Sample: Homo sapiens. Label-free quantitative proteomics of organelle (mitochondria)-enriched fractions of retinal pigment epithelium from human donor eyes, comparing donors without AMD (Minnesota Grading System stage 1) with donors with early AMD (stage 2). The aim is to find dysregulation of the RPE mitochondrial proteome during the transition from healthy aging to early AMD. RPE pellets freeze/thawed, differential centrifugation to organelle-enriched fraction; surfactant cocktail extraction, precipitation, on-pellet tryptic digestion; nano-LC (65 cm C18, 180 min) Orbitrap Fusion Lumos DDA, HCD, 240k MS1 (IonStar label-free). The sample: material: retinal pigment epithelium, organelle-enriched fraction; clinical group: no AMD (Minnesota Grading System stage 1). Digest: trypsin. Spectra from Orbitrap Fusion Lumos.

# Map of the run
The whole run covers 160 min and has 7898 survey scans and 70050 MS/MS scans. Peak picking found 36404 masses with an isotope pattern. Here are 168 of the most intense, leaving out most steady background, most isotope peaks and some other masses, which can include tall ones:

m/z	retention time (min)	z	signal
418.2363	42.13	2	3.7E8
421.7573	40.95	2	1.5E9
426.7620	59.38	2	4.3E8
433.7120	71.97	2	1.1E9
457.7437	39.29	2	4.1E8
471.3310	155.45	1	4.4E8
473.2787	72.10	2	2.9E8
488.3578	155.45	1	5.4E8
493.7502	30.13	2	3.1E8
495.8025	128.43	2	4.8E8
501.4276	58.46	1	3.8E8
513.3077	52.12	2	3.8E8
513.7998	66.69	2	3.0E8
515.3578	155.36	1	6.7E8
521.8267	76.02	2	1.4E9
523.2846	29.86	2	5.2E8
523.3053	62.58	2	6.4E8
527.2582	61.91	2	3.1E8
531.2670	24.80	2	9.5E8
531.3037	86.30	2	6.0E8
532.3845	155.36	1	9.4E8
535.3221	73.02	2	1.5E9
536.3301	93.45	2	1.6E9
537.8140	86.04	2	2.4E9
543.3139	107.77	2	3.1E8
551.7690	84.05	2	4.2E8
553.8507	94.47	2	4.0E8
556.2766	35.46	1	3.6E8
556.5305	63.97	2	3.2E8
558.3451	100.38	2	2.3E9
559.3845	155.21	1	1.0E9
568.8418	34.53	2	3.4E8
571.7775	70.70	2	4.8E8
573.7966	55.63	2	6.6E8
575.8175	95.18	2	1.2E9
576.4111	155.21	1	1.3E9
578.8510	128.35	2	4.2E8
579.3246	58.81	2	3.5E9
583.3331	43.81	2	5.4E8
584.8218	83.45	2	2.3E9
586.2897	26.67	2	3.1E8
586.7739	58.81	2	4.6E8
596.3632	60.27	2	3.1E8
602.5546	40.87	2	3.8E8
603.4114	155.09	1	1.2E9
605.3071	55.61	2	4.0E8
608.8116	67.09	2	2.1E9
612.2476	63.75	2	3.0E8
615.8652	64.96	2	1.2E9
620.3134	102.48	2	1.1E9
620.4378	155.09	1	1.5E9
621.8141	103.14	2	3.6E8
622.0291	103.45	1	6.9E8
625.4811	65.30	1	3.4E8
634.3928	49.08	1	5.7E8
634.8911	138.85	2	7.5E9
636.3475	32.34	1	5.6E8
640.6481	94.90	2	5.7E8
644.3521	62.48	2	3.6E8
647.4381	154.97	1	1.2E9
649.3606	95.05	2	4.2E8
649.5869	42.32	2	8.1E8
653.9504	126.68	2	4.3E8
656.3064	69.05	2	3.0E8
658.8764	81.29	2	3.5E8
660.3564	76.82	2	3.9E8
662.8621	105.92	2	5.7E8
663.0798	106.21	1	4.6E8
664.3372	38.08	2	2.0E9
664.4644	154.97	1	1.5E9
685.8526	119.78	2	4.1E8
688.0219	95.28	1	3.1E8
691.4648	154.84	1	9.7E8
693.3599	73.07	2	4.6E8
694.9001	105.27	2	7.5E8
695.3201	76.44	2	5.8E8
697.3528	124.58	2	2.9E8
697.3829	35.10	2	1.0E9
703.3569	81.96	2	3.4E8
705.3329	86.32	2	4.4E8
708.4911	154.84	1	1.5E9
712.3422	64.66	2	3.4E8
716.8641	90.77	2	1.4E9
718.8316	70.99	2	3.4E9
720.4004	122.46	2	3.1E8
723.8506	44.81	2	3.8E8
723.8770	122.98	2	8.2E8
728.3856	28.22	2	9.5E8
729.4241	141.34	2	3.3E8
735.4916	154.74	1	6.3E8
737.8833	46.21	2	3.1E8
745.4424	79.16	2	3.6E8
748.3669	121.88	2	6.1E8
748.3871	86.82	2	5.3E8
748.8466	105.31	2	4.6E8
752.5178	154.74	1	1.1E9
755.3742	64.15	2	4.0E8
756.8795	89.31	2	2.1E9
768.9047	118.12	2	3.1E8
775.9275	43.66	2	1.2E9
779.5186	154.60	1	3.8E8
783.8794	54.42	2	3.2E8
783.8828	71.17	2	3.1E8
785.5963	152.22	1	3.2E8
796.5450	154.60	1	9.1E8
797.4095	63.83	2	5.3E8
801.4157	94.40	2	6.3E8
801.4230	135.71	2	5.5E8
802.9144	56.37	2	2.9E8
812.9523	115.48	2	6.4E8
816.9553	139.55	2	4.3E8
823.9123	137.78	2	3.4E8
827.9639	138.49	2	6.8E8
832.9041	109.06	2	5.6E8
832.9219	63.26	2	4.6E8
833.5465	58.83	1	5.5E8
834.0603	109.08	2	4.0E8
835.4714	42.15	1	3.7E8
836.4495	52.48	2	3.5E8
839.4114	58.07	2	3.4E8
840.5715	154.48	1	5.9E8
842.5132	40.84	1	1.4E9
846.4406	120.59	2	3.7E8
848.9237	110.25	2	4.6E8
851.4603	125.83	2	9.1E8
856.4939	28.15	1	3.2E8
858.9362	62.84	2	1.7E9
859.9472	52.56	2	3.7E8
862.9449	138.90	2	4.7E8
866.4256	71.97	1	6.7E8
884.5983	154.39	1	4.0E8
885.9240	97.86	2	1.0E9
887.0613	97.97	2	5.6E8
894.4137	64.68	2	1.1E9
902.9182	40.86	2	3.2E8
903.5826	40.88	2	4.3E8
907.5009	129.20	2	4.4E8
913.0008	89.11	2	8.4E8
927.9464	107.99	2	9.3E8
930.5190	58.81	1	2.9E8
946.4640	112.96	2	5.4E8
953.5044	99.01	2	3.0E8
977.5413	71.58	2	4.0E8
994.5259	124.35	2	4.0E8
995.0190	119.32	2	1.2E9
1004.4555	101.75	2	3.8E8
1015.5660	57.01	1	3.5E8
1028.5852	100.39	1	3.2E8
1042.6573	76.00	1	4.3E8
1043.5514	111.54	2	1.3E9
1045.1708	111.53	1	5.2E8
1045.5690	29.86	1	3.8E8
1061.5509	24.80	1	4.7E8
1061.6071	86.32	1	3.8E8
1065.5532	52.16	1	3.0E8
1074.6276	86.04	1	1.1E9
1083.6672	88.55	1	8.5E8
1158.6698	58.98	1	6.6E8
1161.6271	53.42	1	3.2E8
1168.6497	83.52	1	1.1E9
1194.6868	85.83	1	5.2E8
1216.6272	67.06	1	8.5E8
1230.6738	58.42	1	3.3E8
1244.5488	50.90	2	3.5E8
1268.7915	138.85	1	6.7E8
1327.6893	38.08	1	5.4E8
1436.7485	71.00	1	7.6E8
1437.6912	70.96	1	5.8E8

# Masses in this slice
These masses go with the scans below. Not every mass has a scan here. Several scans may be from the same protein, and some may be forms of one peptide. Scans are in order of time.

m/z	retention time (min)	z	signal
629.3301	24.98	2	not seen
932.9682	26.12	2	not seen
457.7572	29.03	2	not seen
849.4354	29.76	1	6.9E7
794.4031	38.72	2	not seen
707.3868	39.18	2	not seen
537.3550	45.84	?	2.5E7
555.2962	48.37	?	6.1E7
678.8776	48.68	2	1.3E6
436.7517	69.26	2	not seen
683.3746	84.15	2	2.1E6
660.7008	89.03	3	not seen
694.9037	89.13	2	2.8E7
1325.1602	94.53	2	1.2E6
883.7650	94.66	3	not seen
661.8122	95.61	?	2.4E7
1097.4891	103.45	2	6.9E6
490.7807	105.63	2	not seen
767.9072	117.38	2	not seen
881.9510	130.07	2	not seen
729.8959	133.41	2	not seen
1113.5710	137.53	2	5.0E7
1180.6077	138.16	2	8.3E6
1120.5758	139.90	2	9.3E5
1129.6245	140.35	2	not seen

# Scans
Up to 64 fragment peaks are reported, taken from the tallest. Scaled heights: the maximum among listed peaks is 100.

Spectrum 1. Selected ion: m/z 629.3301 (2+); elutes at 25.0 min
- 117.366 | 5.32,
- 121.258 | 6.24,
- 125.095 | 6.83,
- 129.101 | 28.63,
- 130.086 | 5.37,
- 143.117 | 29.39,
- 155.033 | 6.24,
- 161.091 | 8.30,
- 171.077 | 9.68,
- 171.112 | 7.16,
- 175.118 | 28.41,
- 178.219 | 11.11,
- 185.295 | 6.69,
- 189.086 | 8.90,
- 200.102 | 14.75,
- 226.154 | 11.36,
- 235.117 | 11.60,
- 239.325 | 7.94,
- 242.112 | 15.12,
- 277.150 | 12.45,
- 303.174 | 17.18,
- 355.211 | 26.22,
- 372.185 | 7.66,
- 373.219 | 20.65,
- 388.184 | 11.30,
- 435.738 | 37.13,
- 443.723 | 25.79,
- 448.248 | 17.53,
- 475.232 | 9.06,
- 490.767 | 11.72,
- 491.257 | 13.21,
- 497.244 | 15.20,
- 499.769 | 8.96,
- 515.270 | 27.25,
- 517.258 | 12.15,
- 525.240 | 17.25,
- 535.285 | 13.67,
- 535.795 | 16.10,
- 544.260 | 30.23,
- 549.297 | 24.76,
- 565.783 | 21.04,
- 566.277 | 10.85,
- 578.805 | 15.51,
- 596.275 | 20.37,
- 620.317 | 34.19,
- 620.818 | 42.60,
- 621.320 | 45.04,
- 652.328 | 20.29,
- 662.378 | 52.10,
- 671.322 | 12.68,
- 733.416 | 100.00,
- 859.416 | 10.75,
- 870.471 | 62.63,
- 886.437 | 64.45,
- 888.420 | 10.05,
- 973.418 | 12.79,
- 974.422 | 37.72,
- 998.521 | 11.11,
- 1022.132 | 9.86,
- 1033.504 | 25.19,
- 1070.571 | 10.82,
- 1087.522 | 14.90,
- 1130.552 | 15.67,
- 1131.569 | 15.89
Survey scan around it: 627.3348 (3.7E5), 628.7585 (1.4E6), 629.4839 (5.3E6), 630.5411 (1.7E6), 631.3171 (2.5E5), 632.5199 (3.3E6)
Annotation: 175.12: y1 +R; 448.25: y4 +SVS; 549.30: y5 +T; 662.38: y6 +L; 733.42: y7 +A; 870.47: y8 +H; 435.74: y8++; 998.52: y9 +Q; 499.77: y9++; 535.29: y10++ +A; 578.81: y11++ +S; 189.09: b2 +TS; 388.18: b4 +AQ; 525.24: b5 +H; 596.28: b6 +A; 490.77: y9-H2O++; 491.26: y9-NH3++; 171.08: b2-H2O; 242.11: b3-H2O; 161.09: a2; 497.24: a5; 620.32: precursor-H2O++; 620.82: precursor-NH3++; 200.10: internal-AQ; 621.32: precursor-NH3++ iso1
Hits: {"TSAQHALTSVSR": "near certain"}

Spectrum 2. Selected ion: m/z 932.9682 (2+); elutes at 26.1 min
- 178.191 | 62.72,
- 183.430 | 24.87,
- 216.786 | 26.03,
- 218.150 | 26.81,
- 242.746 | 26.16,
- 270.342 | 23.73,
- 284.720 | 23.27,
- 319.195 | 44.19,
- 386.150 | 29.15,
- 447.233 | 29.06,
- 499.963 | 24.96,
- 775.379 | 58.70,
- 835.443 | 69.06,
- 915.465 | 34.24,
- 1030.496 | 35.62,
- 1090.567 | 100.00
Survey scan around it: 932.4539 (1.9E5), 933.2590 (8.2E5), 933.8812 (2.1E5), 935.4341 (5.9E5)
Annotation: 218.15: y2 +AK; 319.20: y3 +T; 775.38: y8; 1030.50: y11 +PGT; 835.44: b9; 1090.57: b12 +PGT; 915.47: b10-NH3; 386.15: internal-PGC[Carbamidomethyl]A
Hits: {"RAPTGPPGTPGTPGC[Carbamidomethyl]AATAK": "toss-up"}

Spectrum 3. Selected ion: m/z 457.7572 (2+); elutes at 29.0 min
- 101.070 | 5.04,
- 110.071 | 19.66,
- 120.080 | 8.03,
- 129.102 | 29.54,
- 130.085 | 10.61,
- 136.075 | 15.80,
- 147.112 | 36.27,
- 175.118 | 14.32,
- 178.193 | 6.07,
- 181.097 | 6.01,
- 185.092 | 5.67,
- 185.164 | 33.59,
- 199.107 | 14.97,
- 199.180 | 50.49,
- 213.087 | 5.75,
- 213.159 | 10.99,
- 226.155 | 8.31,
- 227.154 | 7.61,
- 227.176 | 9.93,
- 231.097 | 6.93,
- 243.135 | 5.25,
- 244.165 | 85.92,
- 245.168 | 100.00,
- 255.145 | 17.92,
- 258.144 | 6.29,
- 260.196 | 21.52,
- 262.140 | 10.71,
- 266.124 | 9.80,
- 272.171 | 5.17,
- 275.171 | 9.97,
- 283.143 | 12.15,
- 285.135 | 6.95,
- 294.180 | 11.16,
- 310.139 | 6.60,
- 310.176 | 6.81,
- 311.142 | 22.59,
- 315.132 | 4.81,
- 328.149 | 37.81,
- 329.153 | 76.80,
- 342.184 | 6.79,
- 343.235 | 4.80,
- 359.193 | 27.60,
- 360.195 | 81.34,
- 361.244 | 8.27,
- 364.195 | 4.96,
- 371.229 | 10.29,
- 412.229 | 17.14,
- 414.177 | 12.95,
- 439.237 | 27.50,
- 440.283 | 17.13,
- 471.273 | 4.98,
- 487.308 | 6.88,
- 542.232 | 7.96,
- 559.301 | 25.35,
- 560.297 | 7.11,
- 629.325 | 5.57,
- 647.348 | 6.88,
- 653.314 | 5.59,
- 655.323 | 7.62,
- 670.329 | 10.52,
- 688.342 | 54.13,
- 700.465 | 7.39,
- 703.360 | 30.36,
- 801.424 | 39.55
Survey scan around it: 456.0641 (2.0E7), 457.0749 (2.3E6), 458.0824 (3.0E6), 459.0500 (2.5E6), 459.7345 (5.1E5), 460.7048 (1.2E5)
Annotation: 147.11: y1 +K; 275.17: y2 +Q; 412.23: y3 +H; 559.30: y4 +F; 688.34: y5 +E; 801.42: y6 +L; 227.18: b2 +IL; 129.10: y1-H2O; 130.09: y1-NH3; 258.14: y2-NH3; 670.33: y5-H2O; 199.18: a2; 414.18: internal-EFH; 542.23: internal-EFHQ; 101.07: imm(Q); 110.07: imm(H); 120.08: imm(F)
Hits: {"ILEFHQK": "near certain"}

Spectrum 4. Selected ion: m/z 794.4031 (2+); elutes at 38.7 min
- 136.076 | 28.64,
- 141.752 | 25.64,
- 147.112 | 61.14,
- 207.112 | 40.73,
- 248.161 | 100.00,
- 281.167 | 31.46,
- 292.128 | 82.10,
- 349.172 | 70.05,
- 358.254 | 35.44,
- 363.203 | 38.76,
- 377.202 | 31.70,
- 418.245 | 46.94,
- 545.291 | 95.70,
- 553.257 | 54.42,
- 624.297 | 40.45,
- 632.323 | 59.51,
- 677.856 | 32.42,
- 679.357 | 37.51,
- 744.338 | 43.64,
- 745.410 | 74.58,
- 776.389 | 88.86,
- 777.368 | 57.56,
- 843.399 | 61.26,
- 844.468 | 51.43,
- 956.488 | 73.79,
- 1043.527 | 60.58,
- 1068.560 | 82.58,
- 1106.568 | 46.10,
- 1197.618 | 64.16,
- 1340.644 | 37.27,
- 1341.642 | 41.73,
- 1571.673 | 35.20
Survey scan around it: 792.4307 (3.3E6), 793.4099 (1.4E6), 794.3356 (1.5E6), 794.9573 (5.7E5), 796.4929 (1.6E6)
Annotation: 147.11: y1 +K; 248.16: y2 +T; 377.20: y3 +E; 545.29: y5 +PA; 632.32: y6 +S; 745.41: y7 +L; 844.47: y8 +V; 1068.56: y10 +SH; 1197.62: y11 +E; 292.13: b3 +AYG; 744.34: b7; 843.40: b8 +V; 956.49: b9 +L; 1043.53: b10 +S; 1340.64: b13 +PAE; 207.11: a2; 136.08: imm(Y); 1341.64: b13 iso1
Hits: {"AYGVESHVLSPAETK": "near certain"}

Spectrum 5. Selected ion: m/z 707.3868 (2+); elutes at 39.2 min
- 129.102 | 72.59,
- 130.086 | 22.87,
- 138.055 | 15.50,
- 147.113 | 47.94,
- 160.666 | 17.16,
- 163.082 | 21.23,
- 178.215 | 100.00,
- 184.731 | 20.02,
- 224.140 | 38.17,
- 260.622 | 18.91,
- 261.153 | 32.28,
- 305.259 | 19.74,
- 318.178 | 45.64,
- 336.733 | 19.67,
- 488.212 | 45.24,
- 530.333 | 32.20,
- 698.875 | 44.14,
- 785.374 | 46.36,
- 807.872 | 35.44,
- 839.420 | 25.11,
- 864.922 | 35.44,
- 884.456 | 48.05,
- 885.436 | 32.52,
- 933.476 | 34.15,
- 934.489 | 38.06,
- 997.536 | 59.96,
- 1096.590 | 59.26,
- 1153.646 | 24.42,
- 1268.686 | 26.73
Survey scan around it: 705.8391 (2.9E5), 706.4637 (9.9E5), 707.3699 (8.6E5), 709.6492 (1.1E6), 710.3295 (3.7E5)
Annotation: 147.11: y1 +K; 261.15: y2 +N; 318.18: y3 +G; 530.33: y5 +LV; 488.21: b4; 785.37: b7 +TPV; 884.46: b8 +V; 997.54: b9 +L; 1096.59: b10 +V; 129.10: y1-H2O; 130.09: y1-NH3; 698.88: precursor-NH3++
Hits: {"RTDDTPVVLVGNK": "near certain"}

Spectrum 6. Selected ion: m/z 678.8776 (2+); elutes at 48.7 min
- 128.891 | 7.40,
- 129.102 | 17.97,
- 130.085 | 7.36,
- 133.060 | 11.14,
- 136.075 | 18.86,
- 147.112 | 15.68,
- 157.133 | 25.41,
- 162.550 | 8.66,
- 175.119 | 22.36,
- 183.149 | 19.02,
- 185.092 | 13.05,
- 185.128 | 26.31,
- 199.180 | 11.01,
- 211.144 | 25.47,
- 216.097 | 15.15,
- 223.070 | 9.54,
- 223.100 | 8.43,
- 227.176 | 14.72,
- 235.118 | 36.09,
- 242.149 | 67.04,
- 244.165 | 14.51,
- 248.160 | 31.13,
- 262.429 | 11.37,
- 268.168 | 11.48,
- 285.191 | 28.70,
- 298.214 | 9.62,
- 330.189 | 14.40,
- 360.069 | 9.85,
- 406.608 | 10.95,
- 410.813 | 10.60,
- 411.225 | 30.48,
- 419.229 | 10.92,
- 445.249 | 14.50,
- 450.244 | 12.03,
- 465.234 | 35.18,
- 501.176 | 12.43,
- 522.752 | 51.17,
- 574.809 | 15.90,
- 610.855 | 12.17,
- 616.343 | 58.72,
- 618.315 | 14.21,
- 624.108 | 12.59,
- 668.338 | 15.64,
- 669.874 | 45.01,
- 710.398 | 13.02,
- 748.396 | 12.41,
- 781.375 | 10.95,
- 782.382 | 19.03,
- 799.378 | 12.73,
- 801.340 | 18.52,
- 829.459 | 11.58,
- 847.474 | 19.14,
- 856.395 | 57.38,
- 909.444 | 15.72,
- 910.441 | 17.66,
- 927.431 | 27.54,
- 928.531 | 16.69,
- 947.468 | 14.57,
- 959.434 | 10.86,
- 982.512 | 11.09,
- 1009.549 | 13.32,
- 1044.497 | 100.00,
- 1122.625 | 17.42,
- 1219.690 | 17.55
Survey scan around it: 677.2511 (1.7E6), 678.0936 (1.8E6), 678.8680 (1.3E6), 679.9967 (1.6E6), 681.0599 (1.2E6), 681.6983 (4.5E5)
Annotation: 147.11: y1 +K; 248.16: y2 +T; 411.23: y3 +Y; 1009.55: y9; 1219.69: y11 +PL; 235.12: b2 +HP; 748.40: b7; 129.10: y1-H2O; 130.09: y1-NH3; 330.19: b3-H2O; 829.46: b8-H2O; 669.87: precursor-H2O++; 136.08: imm(Y)
Hits: {"HPLTGEIVVYTK": "near certain"}

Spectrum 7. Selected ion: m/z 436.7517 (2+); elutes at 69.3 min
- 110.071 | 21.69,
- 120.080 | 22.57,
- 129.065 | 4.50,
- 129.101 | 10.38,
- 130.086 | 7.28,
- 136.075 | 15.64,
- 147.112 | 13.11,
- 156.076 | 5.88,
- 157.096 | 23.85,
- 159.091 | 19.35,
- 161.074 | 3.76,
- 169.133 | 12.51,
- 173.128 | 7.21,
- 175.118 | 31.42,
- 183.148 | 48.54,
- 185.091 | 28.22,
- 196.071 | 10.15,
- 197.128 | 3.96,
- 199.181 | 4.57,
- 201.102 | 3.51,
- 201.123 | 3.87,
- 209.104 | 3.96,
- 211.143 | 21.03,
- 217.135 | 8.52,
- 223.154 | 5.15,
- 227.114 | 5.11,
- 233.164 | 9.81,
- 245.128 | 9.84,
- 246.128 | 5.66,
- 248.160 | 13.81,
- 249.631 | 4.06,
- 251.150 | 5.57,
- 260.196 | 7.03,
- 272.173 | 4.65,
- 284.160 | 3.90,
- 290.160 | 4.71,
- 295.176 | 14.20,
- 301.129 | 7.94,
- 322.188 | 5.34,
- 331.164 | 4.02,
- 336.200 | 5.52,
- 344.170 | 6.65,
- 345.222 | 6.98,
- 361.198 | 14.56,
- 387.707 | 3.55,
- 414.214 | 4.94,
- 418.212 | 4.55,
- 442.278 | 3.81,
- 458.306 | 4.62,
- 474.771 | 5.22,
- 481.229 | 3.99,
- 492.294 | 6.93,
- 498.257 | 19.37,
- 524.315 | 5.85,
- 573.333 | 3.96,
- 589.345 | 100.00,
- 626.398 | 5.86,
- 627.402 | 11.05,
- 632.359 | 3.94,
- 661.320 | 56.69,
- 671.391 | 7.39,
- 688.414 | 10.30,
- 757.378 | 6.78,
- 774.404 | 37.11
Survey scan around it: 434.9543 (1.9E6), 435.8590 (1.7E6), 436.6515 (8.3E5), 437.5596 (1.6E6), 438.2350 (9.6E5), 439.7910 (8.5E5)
Annotation: 175.12: y1 +R; 345.22: y3 +LG; 492.29: y4 +F; 589.35: y5 +P; 295.18: y5++; 688.41: y6 +V; 185.09: b2 +SP; 284.16: b3 +V; 671.39: y6-NH3; 336.20: y6-NH3++; 157.10: a2; 120.08: imm(F)
Hits: {"SPVPFLGR": "near certain"}

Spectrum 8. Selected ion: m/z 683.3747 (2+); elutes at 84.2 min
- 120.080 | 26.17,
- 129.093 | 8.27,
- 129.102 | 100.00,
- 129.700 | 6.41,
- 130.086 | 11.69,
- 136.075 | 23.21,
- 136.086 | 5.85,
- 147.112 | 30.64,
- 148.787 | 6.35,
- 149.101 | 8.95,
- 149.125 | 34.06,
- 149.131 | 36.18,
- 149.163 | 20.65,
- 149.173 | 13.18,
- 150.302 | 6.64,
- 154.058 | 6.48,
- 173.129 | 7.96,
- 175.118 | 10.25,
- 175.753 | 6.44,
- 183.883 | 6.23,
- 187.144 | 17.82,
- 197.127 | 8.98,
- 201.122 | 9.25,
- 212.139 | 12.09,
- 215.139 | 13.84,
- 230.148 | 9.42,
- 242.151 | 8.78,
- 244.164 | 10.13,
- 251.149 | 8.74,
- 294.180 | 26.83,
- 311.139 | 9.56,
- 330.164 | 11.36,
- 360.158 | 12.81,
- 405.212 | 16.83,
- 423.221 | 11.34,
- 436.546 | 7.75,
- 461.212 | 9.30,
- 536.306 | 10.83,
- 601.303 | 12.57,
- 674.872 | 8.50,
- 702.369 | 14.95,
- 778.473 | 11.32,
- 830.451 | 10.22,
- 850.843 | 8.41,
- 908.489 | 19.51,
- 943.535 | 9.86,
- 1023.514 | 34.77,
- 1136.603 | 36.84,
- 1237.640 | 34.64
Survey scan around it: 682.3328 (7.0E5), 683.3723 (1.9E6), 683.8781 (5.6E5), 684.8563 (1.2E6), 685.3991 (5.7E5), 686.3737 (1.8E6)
Annotation: 147.11: y1 +K; 294.18: y2 +F; 423.22: y3 +E; 536.31: y4 +I; 908.49: y7 +MLQ; 1023.51: y8 +D; 1136.60: y9 +I; 1237.64: y10 +T; 230.15: b2 +KT; 830.45: b7; 943.54: b8 +I; 129.10: y1-H2O; 130.09: y1-NH3; 405.21: y3-H2O; 212.14: b2-H2O; 330.16: internal-TID; 360.16: internal-IDM; 120.08: imm(F)
Hits: {"KTIDMLQIEFK": "near certain"}

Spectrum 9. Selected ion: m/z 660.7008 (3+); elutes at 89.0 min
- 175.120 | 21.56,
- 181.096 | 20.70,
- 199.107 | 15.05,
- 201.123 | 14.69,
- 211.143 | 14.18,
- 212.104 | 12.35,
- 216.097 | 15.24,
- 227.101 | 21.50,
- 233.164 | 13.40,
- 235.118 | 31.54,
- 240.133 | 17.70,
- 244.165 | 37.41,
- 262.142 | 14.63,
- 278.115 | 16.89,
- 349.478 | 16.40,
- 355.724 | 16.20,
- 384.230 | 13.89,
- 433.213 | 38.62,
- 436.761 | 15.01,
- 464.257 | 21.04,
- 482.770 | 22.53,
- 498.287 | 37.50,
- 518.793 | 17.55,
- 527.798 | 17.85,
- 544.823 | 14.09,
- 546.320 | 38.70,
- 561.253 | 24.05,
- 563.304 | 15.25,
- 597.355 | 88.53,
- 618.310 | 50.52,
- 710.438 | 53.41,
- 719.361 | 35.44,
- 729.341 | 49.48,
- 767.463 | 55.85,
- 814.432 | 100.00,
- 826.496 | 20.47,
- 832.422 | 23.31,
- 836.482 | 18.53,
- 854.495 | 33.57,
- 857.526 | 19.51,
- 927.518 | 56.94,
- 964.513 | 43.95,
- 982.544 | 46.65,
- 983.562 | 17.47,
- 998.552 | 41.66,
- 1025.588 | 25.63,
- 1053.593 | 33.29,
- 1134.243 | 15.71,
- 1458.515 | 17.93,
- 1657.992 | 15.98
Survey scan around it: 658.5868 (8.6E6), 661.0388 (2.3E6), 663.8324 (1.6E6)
Annotation: 262.14: y2 +DK; 618.31: y6; 814.43: y8 +LT[Dehydrated]; 927.52: y9 +L; 464.26: y9++; 998.55: y10 +A; 498.29: b4; 597.36: b5 +V; 710.44: b6 +L; 355.72: b6++; 767.46: b7 +G; 384.23: b7++; 854.50: b8 +S; 982.54: b9 +Q; 1053.59: b10 +A; 175.12: b3-H2O++; 836.48: b8-H2O; 482.77: b9-H2O++; 518.79: b10-NH3++; 826.50: a8; 1025.59: a10; 181.10: internal-T[Dehydrated]P; 199.11: internal-PT; 211.14: internal-PL; 216.10: internal-SQ
Hits: {"RPLMVLGSQALLT[Dehydrated]PTSADK": "long shot"}

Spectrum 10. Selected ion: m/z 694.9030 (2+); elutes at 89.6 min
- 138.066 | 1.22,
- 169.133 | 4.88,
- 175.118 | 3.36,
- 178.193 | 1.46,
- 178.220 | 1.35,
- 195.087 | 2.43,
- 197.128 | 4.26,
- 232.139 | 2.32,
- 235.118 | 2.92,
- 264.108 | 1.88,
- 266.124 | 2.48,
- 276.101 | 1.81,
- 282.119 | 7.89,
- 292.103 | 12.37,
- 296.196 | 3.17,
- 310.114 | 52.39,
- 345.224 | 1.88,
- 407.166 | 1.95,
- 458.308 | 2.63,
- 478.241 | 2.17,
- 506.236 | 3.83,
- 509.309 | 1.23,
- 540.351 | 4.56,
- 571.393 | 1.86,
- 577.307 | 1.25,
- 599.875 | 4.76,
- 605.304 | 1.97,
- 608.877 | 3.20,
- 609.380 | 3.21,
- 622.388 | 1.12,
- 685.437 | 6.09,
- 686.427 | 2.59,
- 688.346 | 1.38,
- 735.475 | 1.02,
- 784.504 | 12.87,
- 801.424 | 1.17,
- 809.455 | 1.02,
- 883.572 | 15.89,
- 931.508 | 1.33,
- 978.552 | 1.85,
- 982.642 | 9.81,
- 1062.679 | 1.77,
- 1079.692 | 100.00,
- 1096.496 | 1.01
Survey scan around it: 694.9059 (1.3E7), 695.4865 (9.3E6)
Annotation: 175.12: y1 +R; 232.14: y2 +G; 345.22: y3 +I; 458.31: y4 +L; 571.39: y5 +I; 685.44: y6 +N; 784.50: y7 +V; 883.57: y8 +V; 982.64: y9 +V; 1079.69: y10 +P; 540.35: y10++; 608.88: y11++ +H; 310.11: b3 +DGH; 407.17: b4 +P; 506.24: b5 +V; 605.30: b6 +V; 931.51: b9 +VNI; 292.10: b3-H2O; 282.12: a3; 478.24: a5; 577.31: a6; 169.13: internal-PV-CO; 195.09: internal-GH; 197.13: internal-PV; 235.12: internal-HP; 296.20: internal-PVV; 509.31: internal-PVVVN; 622.39: internal-PVVVNI; 609.38: y11++ iso1
Hits: {"DGHPVVVNILIGR": "near certain"}

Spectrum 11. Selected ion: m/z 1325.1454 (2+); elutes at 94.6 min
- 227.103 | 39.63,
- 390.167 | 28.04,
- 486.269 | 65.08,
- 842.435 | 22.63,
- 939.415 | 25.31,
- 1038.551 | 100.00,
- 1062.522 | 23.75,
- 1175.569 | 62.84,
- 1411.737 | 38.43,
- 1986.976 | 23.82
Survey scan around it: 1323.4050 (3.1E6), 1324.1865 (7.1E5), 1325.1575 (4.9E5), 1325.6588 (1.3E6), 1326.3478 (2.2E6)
Annotation: 486.27: y4; 842.44: y7 +VQE; 1038.55: y9 +PV; 1411.74: y12 +NMK; 1062.52: y18++; 1175.57: y20++ +PE; 227.10: internal-PE; 390.17: internal-PEY
Hits: {"DALPEYSTFDVNMKPVVQEPNQK": "very likely"}

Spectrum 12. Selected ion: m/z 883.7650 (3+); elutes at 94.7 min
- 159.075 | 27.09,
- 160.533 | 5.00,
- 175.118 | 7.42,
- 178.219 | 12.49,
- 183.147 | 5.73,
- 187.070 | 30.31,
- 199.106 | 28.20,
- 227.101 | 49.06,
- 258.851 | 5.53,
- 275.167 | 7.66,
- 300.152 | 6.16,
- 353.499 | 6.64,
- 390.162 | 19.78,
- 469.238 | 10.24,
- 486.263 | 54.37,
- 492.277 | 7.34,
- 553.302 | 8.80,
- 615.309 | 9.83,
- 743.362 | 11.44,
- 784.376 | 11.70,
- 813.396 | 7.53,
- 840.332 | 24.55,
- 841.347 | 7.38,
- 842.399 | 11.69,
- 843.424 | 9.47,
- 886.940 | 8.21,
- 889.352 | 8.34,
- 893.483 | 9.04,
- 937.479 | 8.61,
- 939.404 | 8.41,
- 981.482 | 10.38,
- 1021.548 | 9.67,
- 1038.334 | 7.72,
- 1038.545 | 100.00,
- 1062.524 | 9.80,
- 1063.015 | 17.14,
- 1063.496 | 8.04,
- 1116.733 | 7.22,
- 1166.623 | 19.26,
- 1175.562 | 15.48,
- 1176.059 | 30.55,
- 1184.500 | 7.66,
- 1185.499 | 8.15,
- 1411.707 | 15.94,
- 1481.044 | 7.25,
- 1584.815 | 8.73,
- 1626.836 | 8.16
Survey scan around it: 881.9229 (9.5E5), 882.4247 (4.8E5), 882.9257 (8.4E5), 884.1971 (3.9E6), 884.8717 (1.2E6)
Same neutral mass as scan 11, at another charge and at about the same time. Shared peaks include scan 11's y4, y9, y12, y18++ and y20++.
Annotation: 275.17: y2 +QK; 486.26: y4 +PN; 615.31: y5 +E; 743.36: y6 +Q; 1038.55: y9 +PVV; 1166.62: y10 +K; 1411.71: y12 +NM; 813.40: y14++ +DV; 886.94: y15++ +F; 937.48: y16++ +T; 1062.52: y18++ +YS; 1175.56: y20++ +PE; 187.07: b2 +DA; 300.15: b3 +L; 469.24: y4-NH3; 159.08: a2; 199.11: internal-PE-CO; 227.10: internal-PE; 390.16: internal-PEY; 1176.06: y20++ iso1
Hits: {"DALPEYSTFDVNMKPVVQEPNQK": "very likely"}

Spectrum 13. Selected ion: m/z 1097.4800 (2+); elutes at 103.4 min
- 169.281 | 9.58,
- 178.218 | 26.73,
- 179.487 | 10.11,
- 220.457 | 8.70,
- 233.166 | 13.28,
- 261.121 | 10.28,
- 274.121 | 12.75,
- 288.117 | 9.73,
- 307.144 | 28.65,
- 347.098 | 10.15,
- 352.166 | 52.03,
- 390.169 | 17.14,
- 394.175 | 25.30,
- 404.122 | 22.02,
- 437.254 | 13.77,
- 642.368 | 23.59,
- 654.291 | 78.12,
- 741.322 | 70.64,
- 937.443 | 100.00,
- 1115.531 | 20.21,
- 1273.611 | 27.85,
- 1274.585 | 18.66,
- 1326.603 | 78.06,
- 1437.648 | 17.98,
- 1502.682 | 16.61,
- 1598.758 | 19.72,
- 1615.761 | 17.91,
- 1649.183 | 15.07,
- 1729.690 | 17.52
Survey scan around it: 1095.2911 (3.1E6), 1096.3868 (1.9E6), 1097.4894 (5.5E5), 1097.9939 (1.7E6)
Annotation: 307.14: y2 +C[Carbamidomethyl]K; 394.18: y3 +S; 654.29: y5 +PY; 741.32: y6 +S; 937.44: y8 +PV; 1326.60: y11 +PYE; 352.17: b3 +GFF; 261.12: internal-PY; 274.12: internal-IC[Carbamidomethyl]; 404.12: internal-C[Carbamidomethyl]DQ
Hits: {"GFFIC[Carbamidomethyl]DQPYEPVSPYSC[Carbamidomethyl]K": "very likely"}

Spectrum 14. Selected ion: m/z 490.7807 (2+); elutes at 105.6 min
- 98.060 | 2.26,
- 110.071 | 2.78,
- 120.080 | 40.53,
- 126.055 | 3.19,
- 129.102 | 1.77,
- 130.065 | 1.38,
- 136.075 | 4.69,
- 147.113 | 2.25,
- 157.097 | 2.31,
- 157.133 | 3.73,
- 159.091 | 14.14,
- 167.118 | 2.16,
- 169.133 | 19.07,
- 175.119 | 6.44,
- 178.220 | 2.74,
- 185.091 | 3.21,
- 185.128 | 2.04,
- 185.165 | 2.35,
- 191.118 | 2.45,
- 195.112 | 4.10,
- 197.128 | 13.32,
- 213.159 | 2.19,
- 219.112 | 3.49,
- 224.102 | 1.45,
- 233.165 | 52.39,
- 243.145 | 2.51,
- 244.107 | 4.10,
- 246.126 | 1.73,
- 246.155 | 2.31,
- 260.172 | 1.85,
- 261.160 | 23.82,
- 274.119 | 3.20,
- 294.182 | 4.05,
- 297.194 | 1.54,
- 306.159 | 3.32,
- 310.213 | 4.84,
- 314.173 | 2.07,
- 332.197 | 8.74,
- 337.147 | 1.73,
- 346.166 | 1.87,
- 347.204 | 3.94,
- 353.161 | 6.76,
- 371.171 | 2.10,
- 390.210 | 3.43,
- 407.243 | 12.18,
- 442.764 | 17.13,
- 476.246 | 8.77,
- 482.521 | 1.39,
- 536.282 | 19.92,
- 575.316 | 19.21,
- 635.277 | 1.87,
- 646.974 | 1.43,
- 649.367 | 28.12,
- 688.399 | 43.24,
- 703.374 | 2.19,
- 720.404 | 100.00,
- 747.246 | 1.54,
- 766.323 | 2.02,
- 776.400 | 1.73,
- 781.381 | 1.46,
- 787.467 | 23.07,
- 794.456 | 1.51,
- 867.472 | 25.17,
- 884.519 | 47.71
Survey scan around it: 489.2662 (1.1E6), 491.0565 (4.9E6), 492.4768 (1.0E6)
Annotation: 175.12: y1 +R; 246.16: y2 +A; 536.28: y4 +E[Methyl]F; 649.37: y5 +L; 720.40: y6 +A; 867.47: y7 +F; 261.16: b2 +LF; 332.20: b3 +A; 703.37: y6-NH3; 233.17: a2; 157.13: internal-AL-CO; 185.13: internal-AL; 191.12: internal-FA-CO; 219.11: internal-FA; 120.08: imm(F)
Hits: {"LFALE[Methyl]FAR": "long shot", "LFALEFAR[Methyl]": "long shot"}
Too few site-determining ions to place the modification firmly.

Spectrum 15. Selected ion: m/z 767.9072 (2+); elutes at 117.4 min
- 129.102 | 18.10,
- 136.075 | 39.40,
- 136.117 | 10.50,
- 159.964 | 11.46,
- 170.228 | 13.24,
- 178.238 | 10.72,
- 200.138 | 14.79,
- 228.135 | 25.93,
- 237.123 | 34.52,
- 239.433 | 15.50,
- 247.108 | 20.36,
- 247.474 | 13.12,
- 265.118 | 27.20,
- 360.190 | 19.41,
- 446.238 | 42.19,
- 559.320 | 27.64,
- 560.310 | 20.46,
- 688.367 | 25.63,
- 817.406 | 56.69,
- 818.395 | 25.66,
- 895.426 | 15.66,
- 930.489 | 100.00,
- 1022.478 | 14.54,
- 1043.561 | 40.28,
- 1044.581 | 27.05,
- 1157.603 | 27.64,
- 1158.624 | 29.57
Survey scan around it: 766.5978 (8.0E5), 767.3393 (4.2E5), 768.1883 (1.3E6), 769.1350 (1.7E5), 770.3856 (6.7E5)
Annotation: 446.24: y5; 559.32: y6 +I; 688.37: y7 +E; 817.41: y8 +E; 930.49: y9 +L; 1043.56: y10 +I; 1157.60: y11 +N; 265.12: b2 +YT; 129.10: y1-H2O; 247.11: b2-H2O; 360.19: b3-H2O; 237.12: a2; 200.14: internal-LN-CO; 228.14: internal-LN; 136.08: imm(Y)
Hits: {"YTLNILEEIGGGQK": "near certain"}

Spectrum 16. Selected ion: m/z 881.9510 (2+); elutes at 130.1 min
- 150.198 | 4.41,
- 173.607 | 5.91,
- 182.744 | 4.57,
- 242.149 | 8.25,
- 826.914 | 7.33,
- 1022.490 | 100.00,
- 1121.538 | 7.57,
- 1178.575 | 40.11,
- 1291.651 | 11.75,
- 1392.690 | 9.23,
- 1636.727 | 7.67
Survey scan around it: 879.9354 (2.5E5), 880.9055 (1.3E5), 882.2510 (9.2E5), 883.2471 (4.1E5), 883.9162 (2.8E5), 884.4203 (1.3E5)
Annotation: 1022.49: y9; 1121.54: y10 +V; 1178.58: y11 +G; 1291.65: y12 +L; 1392.69: y13 +T; 242.15: b3 +AAV
Hits: {"AAVETLGVPC[Carbamidomethyl]FLGGMAR[Methyl]": "long shot"}

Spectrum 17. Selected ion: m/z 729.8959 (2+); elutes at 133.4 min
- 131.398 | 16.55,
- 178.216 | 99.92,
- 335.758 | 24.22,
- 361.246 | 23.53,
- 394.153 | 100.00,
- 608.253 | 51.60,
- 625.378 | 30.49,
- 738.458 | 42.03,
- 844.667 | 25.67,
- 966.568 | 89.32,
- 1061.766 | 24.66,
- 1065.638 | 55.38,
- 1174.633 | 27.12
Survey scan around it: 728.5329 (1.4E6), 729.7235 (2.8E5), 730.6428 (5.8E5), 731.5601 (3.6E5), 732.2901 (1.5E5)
Annotation: none
Hits: not identified

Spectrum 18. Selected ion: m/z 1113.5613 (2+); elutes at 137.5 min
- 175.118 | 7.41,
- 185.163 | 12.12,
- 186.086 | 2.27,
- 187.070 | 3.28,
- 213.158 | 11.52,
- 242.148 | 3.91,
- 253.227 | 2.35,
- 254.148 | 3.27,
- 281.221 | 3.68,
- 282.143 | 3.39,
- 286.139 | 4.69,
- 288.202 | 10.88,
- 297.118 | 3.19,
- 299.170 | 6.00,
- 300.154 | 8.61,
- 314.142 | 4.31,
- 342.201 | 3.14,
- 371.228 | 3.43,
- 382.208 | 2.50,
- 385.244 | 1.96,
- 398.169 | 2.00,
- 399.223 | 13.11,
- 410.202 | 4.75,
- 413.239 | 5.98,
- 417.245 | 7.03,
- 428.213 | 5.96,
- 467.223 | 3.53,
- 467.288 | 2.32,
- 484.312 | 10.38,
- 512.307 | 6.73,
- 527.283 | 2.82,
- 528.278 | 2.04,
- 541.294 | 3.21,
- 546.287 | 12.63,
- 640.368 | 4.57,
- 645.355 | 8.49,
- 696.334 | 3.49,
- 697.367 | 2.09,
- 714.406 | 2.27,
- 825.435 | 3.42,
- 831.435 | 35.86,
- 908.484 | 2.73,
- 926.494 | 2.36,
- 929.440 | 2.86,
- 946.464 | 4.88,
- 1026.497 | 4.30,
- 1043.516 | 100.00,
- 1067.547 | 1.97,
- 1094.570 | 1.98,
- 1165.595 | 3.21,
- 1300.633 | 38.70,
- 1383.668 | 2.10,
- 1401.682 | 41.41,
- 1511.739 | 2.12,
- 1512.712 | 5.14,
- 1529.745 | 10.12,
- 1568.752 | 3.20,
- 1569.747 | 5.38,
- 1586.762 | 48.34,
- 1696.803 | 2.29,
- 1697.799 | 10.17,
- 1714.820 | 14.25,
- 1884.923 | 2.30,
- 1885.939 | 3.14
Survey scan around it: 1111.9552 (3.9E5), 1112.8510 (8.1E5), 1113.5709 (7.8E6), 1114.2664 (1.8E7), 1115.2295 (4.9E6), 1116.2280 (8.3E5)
Annotation: 175.12: y1 +R; 288.20: y2 +L; 417.25: y3 +E; 546.29: y4 +E; 645.36: y5 +V; 831.44: y6 +W; 946.46: y7 +D; 1043.52: y8 +P; 1300.63: y10 +WA; 1401.68: y11 +T; 1529.75: y12 +Q; 1586.76: y13 +G; 1714.82: y14 +Q; 1884.92: y16 +GL; 213.16: b2 +LV; 342.20: b3 +E; 399.22: b4 +G; 512.31: b5 +L; 640.37: b6 +Q; 926.49: b9 +GQT; 528.28: y4-H2O; 929.44: y7-NH3; 1026.50: y8-NH3; 1383.67: y11-H2O; 1511.74: y12-H2O; 1512.71: y12-NH3; 1568.75: y13-H2O; 1569.75: y13-NH3; 1696.80: y14-H2O; 1697.80: y14-NH3; 908.48: b9-H2O; 1094.57: b10-H2O; 1165.60: b11-H2O; 185.16: a2; 371.23: a4; 484.31: a5; 186.09: internal-QG; 187.07: internal-EG; 242.15: internal-LQ; 282.14: internal-EGL-H2O; 286.14: internal-VEG; 299.17: internal-GLQ; 300.15: internal-EGL; 428.21: internal-EGLQ; 1885.94: y16 iso1
Hits: {"LVEGLQGQTWAPDWVEELR": "near certain"}

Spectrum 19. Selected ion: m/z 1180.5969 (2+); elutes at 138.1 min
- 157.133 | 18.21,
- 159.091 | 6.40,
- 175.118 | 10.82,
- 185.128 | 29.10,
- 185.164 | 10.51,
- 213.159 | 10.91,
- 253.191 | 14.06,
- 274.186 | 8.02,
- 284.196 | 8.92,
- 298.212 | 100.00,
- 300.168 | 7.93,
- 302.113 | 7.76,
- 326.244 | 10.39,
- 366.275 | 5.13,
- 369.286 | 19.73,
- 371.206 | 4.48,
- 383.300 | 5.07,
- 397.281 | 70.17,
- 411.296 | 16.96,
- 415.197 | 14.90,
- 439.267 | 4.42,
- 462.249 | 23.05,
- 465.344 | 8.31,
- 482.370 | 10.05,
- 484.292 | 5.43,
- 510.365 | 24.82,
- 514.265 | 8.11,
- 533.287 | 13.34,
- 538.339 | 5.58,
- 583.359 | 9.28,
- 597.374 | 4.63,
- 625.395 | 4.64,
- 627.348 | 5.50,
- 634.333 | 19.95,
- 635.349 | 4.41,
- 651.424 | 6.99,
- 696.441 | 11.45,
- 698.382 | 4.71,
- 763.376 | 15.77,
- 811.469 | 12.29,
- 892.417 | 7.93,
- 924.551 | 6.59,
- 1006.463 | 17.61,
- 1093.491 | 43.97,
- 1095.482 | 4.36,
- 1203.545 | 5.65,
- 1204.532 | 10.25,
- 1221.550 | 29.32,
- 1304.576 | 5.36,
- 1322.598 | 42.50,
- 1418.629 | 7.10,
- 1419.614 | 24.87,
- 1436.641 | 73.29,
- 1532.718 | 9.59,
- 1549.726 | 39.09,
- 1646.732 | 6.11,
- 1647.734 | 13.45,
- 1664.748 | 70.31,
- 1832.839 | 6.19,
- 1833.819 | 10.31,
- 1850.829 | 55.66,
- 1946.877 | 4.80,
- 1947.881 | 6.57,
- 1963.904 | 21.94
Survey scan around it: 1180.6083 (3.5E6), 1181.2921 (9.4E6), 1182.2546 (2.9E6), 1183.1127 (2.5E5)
Annotation: 175.12: y1 +R; 274.19: y2 +V; 462.25: y4 +GM; 533.29: y5 +A; 634.33: y6 +T; 763.38: y7 +E; 892.42: y8 +E; 1006.46: y9 +N; 1093.49: y10 +S; 1221.55: y11 +Q; 1322.60: y12 +T; 1436.64: y13 +N; 1549.73: y14 +I; 1664.75: y15 +D; 1850.83: y16 +W; 1963.90: y17 +L; 185.13: b2 +AL; 298.21: b3 +L; 397.28: b4 +V; 510.37: b5 +L; 696.44: b6 +W; 811.47: b7 +D; 924.55: b8 +I; 1203.55: y11-H2O; 1204.53: y11-NH3; 1304.58: y12-H2O; 1418.63: y13-H2O; 1419.61: y13-NH3; 1646.73: y15-H2O; 1647.73: y15-NH3; 1946.88: y17-NH3; 157.13: a2; 369.29: a4; 482.37: a5; 185.16: internal-LV-CO; 213.16: internal-LV; 300.17: internal-LW; 302.11: internal-WD; 326.24: internal-LLV; 415.20: internal-LWD; 514.27: internal-VLWD; 159.09: imm(W); 1947.88: y17-NH3 iso1
Hits: {"ALLVLWDINTQSNEETAGMVR": "near certain"}

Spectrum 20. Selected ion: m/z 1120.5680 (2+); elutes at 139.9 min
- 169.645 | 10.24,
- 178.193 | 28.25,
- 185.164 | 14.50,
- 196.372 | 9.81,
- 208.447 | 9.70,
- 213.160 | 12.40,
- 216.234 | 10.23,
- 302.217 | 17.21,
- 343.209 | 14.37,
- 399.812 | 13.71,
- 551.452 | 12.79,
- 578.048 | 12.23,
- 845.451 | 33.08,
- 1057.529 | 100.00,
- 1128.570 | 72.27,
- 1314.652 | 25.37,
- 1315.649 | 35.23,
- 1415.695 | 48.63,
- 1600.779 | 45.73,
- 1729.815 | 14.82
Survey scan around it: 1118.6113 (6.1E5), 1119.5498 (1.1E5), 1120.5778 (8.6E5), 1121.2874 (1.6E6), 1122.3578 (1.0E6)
Annotation: 302.22: y2 +LR[Methyl]; 845.45: y6; 1057.53: y8 +PD; 1128.57: y9 +A; 1314.65: y10 +W; 1415.70: y11 +T; 1600.78: y13 +GQ; 213.16: b2 +LV; 185.16: a2; 1315.65: y10 iso1
Hits: {"LVEGLQGQTWAPDWVEELR[Methyl]": "long shot", "LVEGLQGQTWAPDWVE[Methyl]ELR": "long shot", "LVEGLQGQTWAPDWVEE[Methyl]LR": "long shot"}
Too few site-determining ions to place the modification firmly.

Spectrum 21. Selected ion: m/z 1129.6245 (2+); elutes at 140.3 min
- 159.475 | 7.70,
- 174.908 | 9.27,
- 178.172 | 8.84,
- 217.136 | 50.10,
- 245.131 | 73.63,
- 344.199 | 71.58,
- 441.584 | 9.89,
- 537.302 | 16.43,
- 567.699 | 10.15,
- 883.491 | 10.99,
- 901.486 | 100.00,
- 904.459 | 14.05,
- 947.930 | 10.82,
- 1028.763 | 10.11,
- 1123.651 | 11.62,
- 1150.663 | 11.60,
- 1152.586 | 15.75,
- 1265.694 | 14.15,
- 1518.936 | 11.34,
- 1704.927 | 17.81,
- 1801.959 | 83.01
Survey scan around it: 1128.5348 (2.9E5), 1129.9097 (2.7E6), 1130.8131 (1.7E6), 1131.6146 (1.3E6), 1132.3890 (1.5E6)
Annotation: 537.30: y5; 1704.93: y16; 1801.96: y17 +P; 901.49: y17++; 245.13: b2 +MI; 344.20: b3 +V; 217.14: a2
Hits: {"MIVLPPLTDQTGTQLIFTAAK": "very likely"}

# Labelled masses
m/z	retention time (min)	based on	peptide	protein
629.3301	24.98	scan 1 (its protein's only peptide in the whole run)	TSAQHALTSVSR	CXCR4 (rests on one peptide)
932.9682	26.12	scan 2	RAPTGPPGTPGTPGC[Carbamidomethyl]AATAK (uncertain)	SPNS2, if the peptide is right
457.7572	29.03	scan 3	ILEFHQK	FARP2
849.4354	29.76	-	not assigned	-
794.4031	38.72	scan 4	AYGVESHVLSPAETK	SARDH
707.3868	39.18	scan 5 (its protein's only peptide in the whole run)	RTDDTPVVLVGNK	RIT1 (rests on one peptide)
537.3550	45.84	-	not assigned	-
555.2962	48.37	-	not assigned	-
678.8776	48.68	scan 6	HPLTGEIVVYTK	ATP10B
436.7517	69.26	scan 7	SPVPFLGR	SARDH
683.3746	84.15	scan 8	KTIDMLQIEFK	PRPH2
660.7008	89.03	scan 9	RPLMVLGSQALLT[Dehydrated]PTSADK (only a guess)	ILVBL, if the peptide is right
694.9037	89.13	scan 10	DGHPVVVNILIGR	ILVBL
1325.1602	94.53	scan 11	DALPEYSTFDVNMKPVVQEPNQK	MRPL19
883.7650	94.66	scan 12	DALPEYSTFDVNMKPVVQEPNQK	MRPL19
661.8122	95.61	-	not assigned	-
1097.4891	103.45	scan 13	GFFIC[Carbamidomethyl]DQPYEPVSPYSC[Carbamidomethyl]K	EPRS1
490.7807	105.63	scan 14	LFALE[Methyl]FAR (only a guess)	RDH10, if the peptide is right
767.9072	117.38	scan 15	YTLNILEEIGGGQK	LCP1
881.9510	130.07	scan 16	AAVETLGVPC[Carbamidomethyl]FLGGMAR[Methyl] (only a guess)	ILVBL, if the peptide is right
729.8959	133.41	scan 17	not assigned	-
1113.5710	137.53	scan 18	LVEGLQGQTWAPDWVEELR	ILVBL
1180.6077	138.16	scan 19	ALLVLWDINTQSNEETAGMVR	RDH10
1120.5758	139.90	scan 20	LVEGLQGQTWAPDWVEELR[Methyl] (only a guess)	ILVBL, if the peptide is right
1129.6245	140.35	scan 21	MIVLPPLTDQTGTQLIFTAAK	UNC13B

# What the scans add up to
- Scans 4 and 7: 2 peptides of Sarcosine dehydrogenase, mitochondrial (SARDH, Q9UL12). These scans cover residues 174-188 and 803-810 of its 918 residues.
- Scans 10 and 18: 2 peptides of 2-hydroxyacyl-CoA lyase 2 (ILVBL, A1L0T0). These scans cover residues 405-423 and 610-622 of its 632 residues. Scans 9, 16 and 20 may belong here too.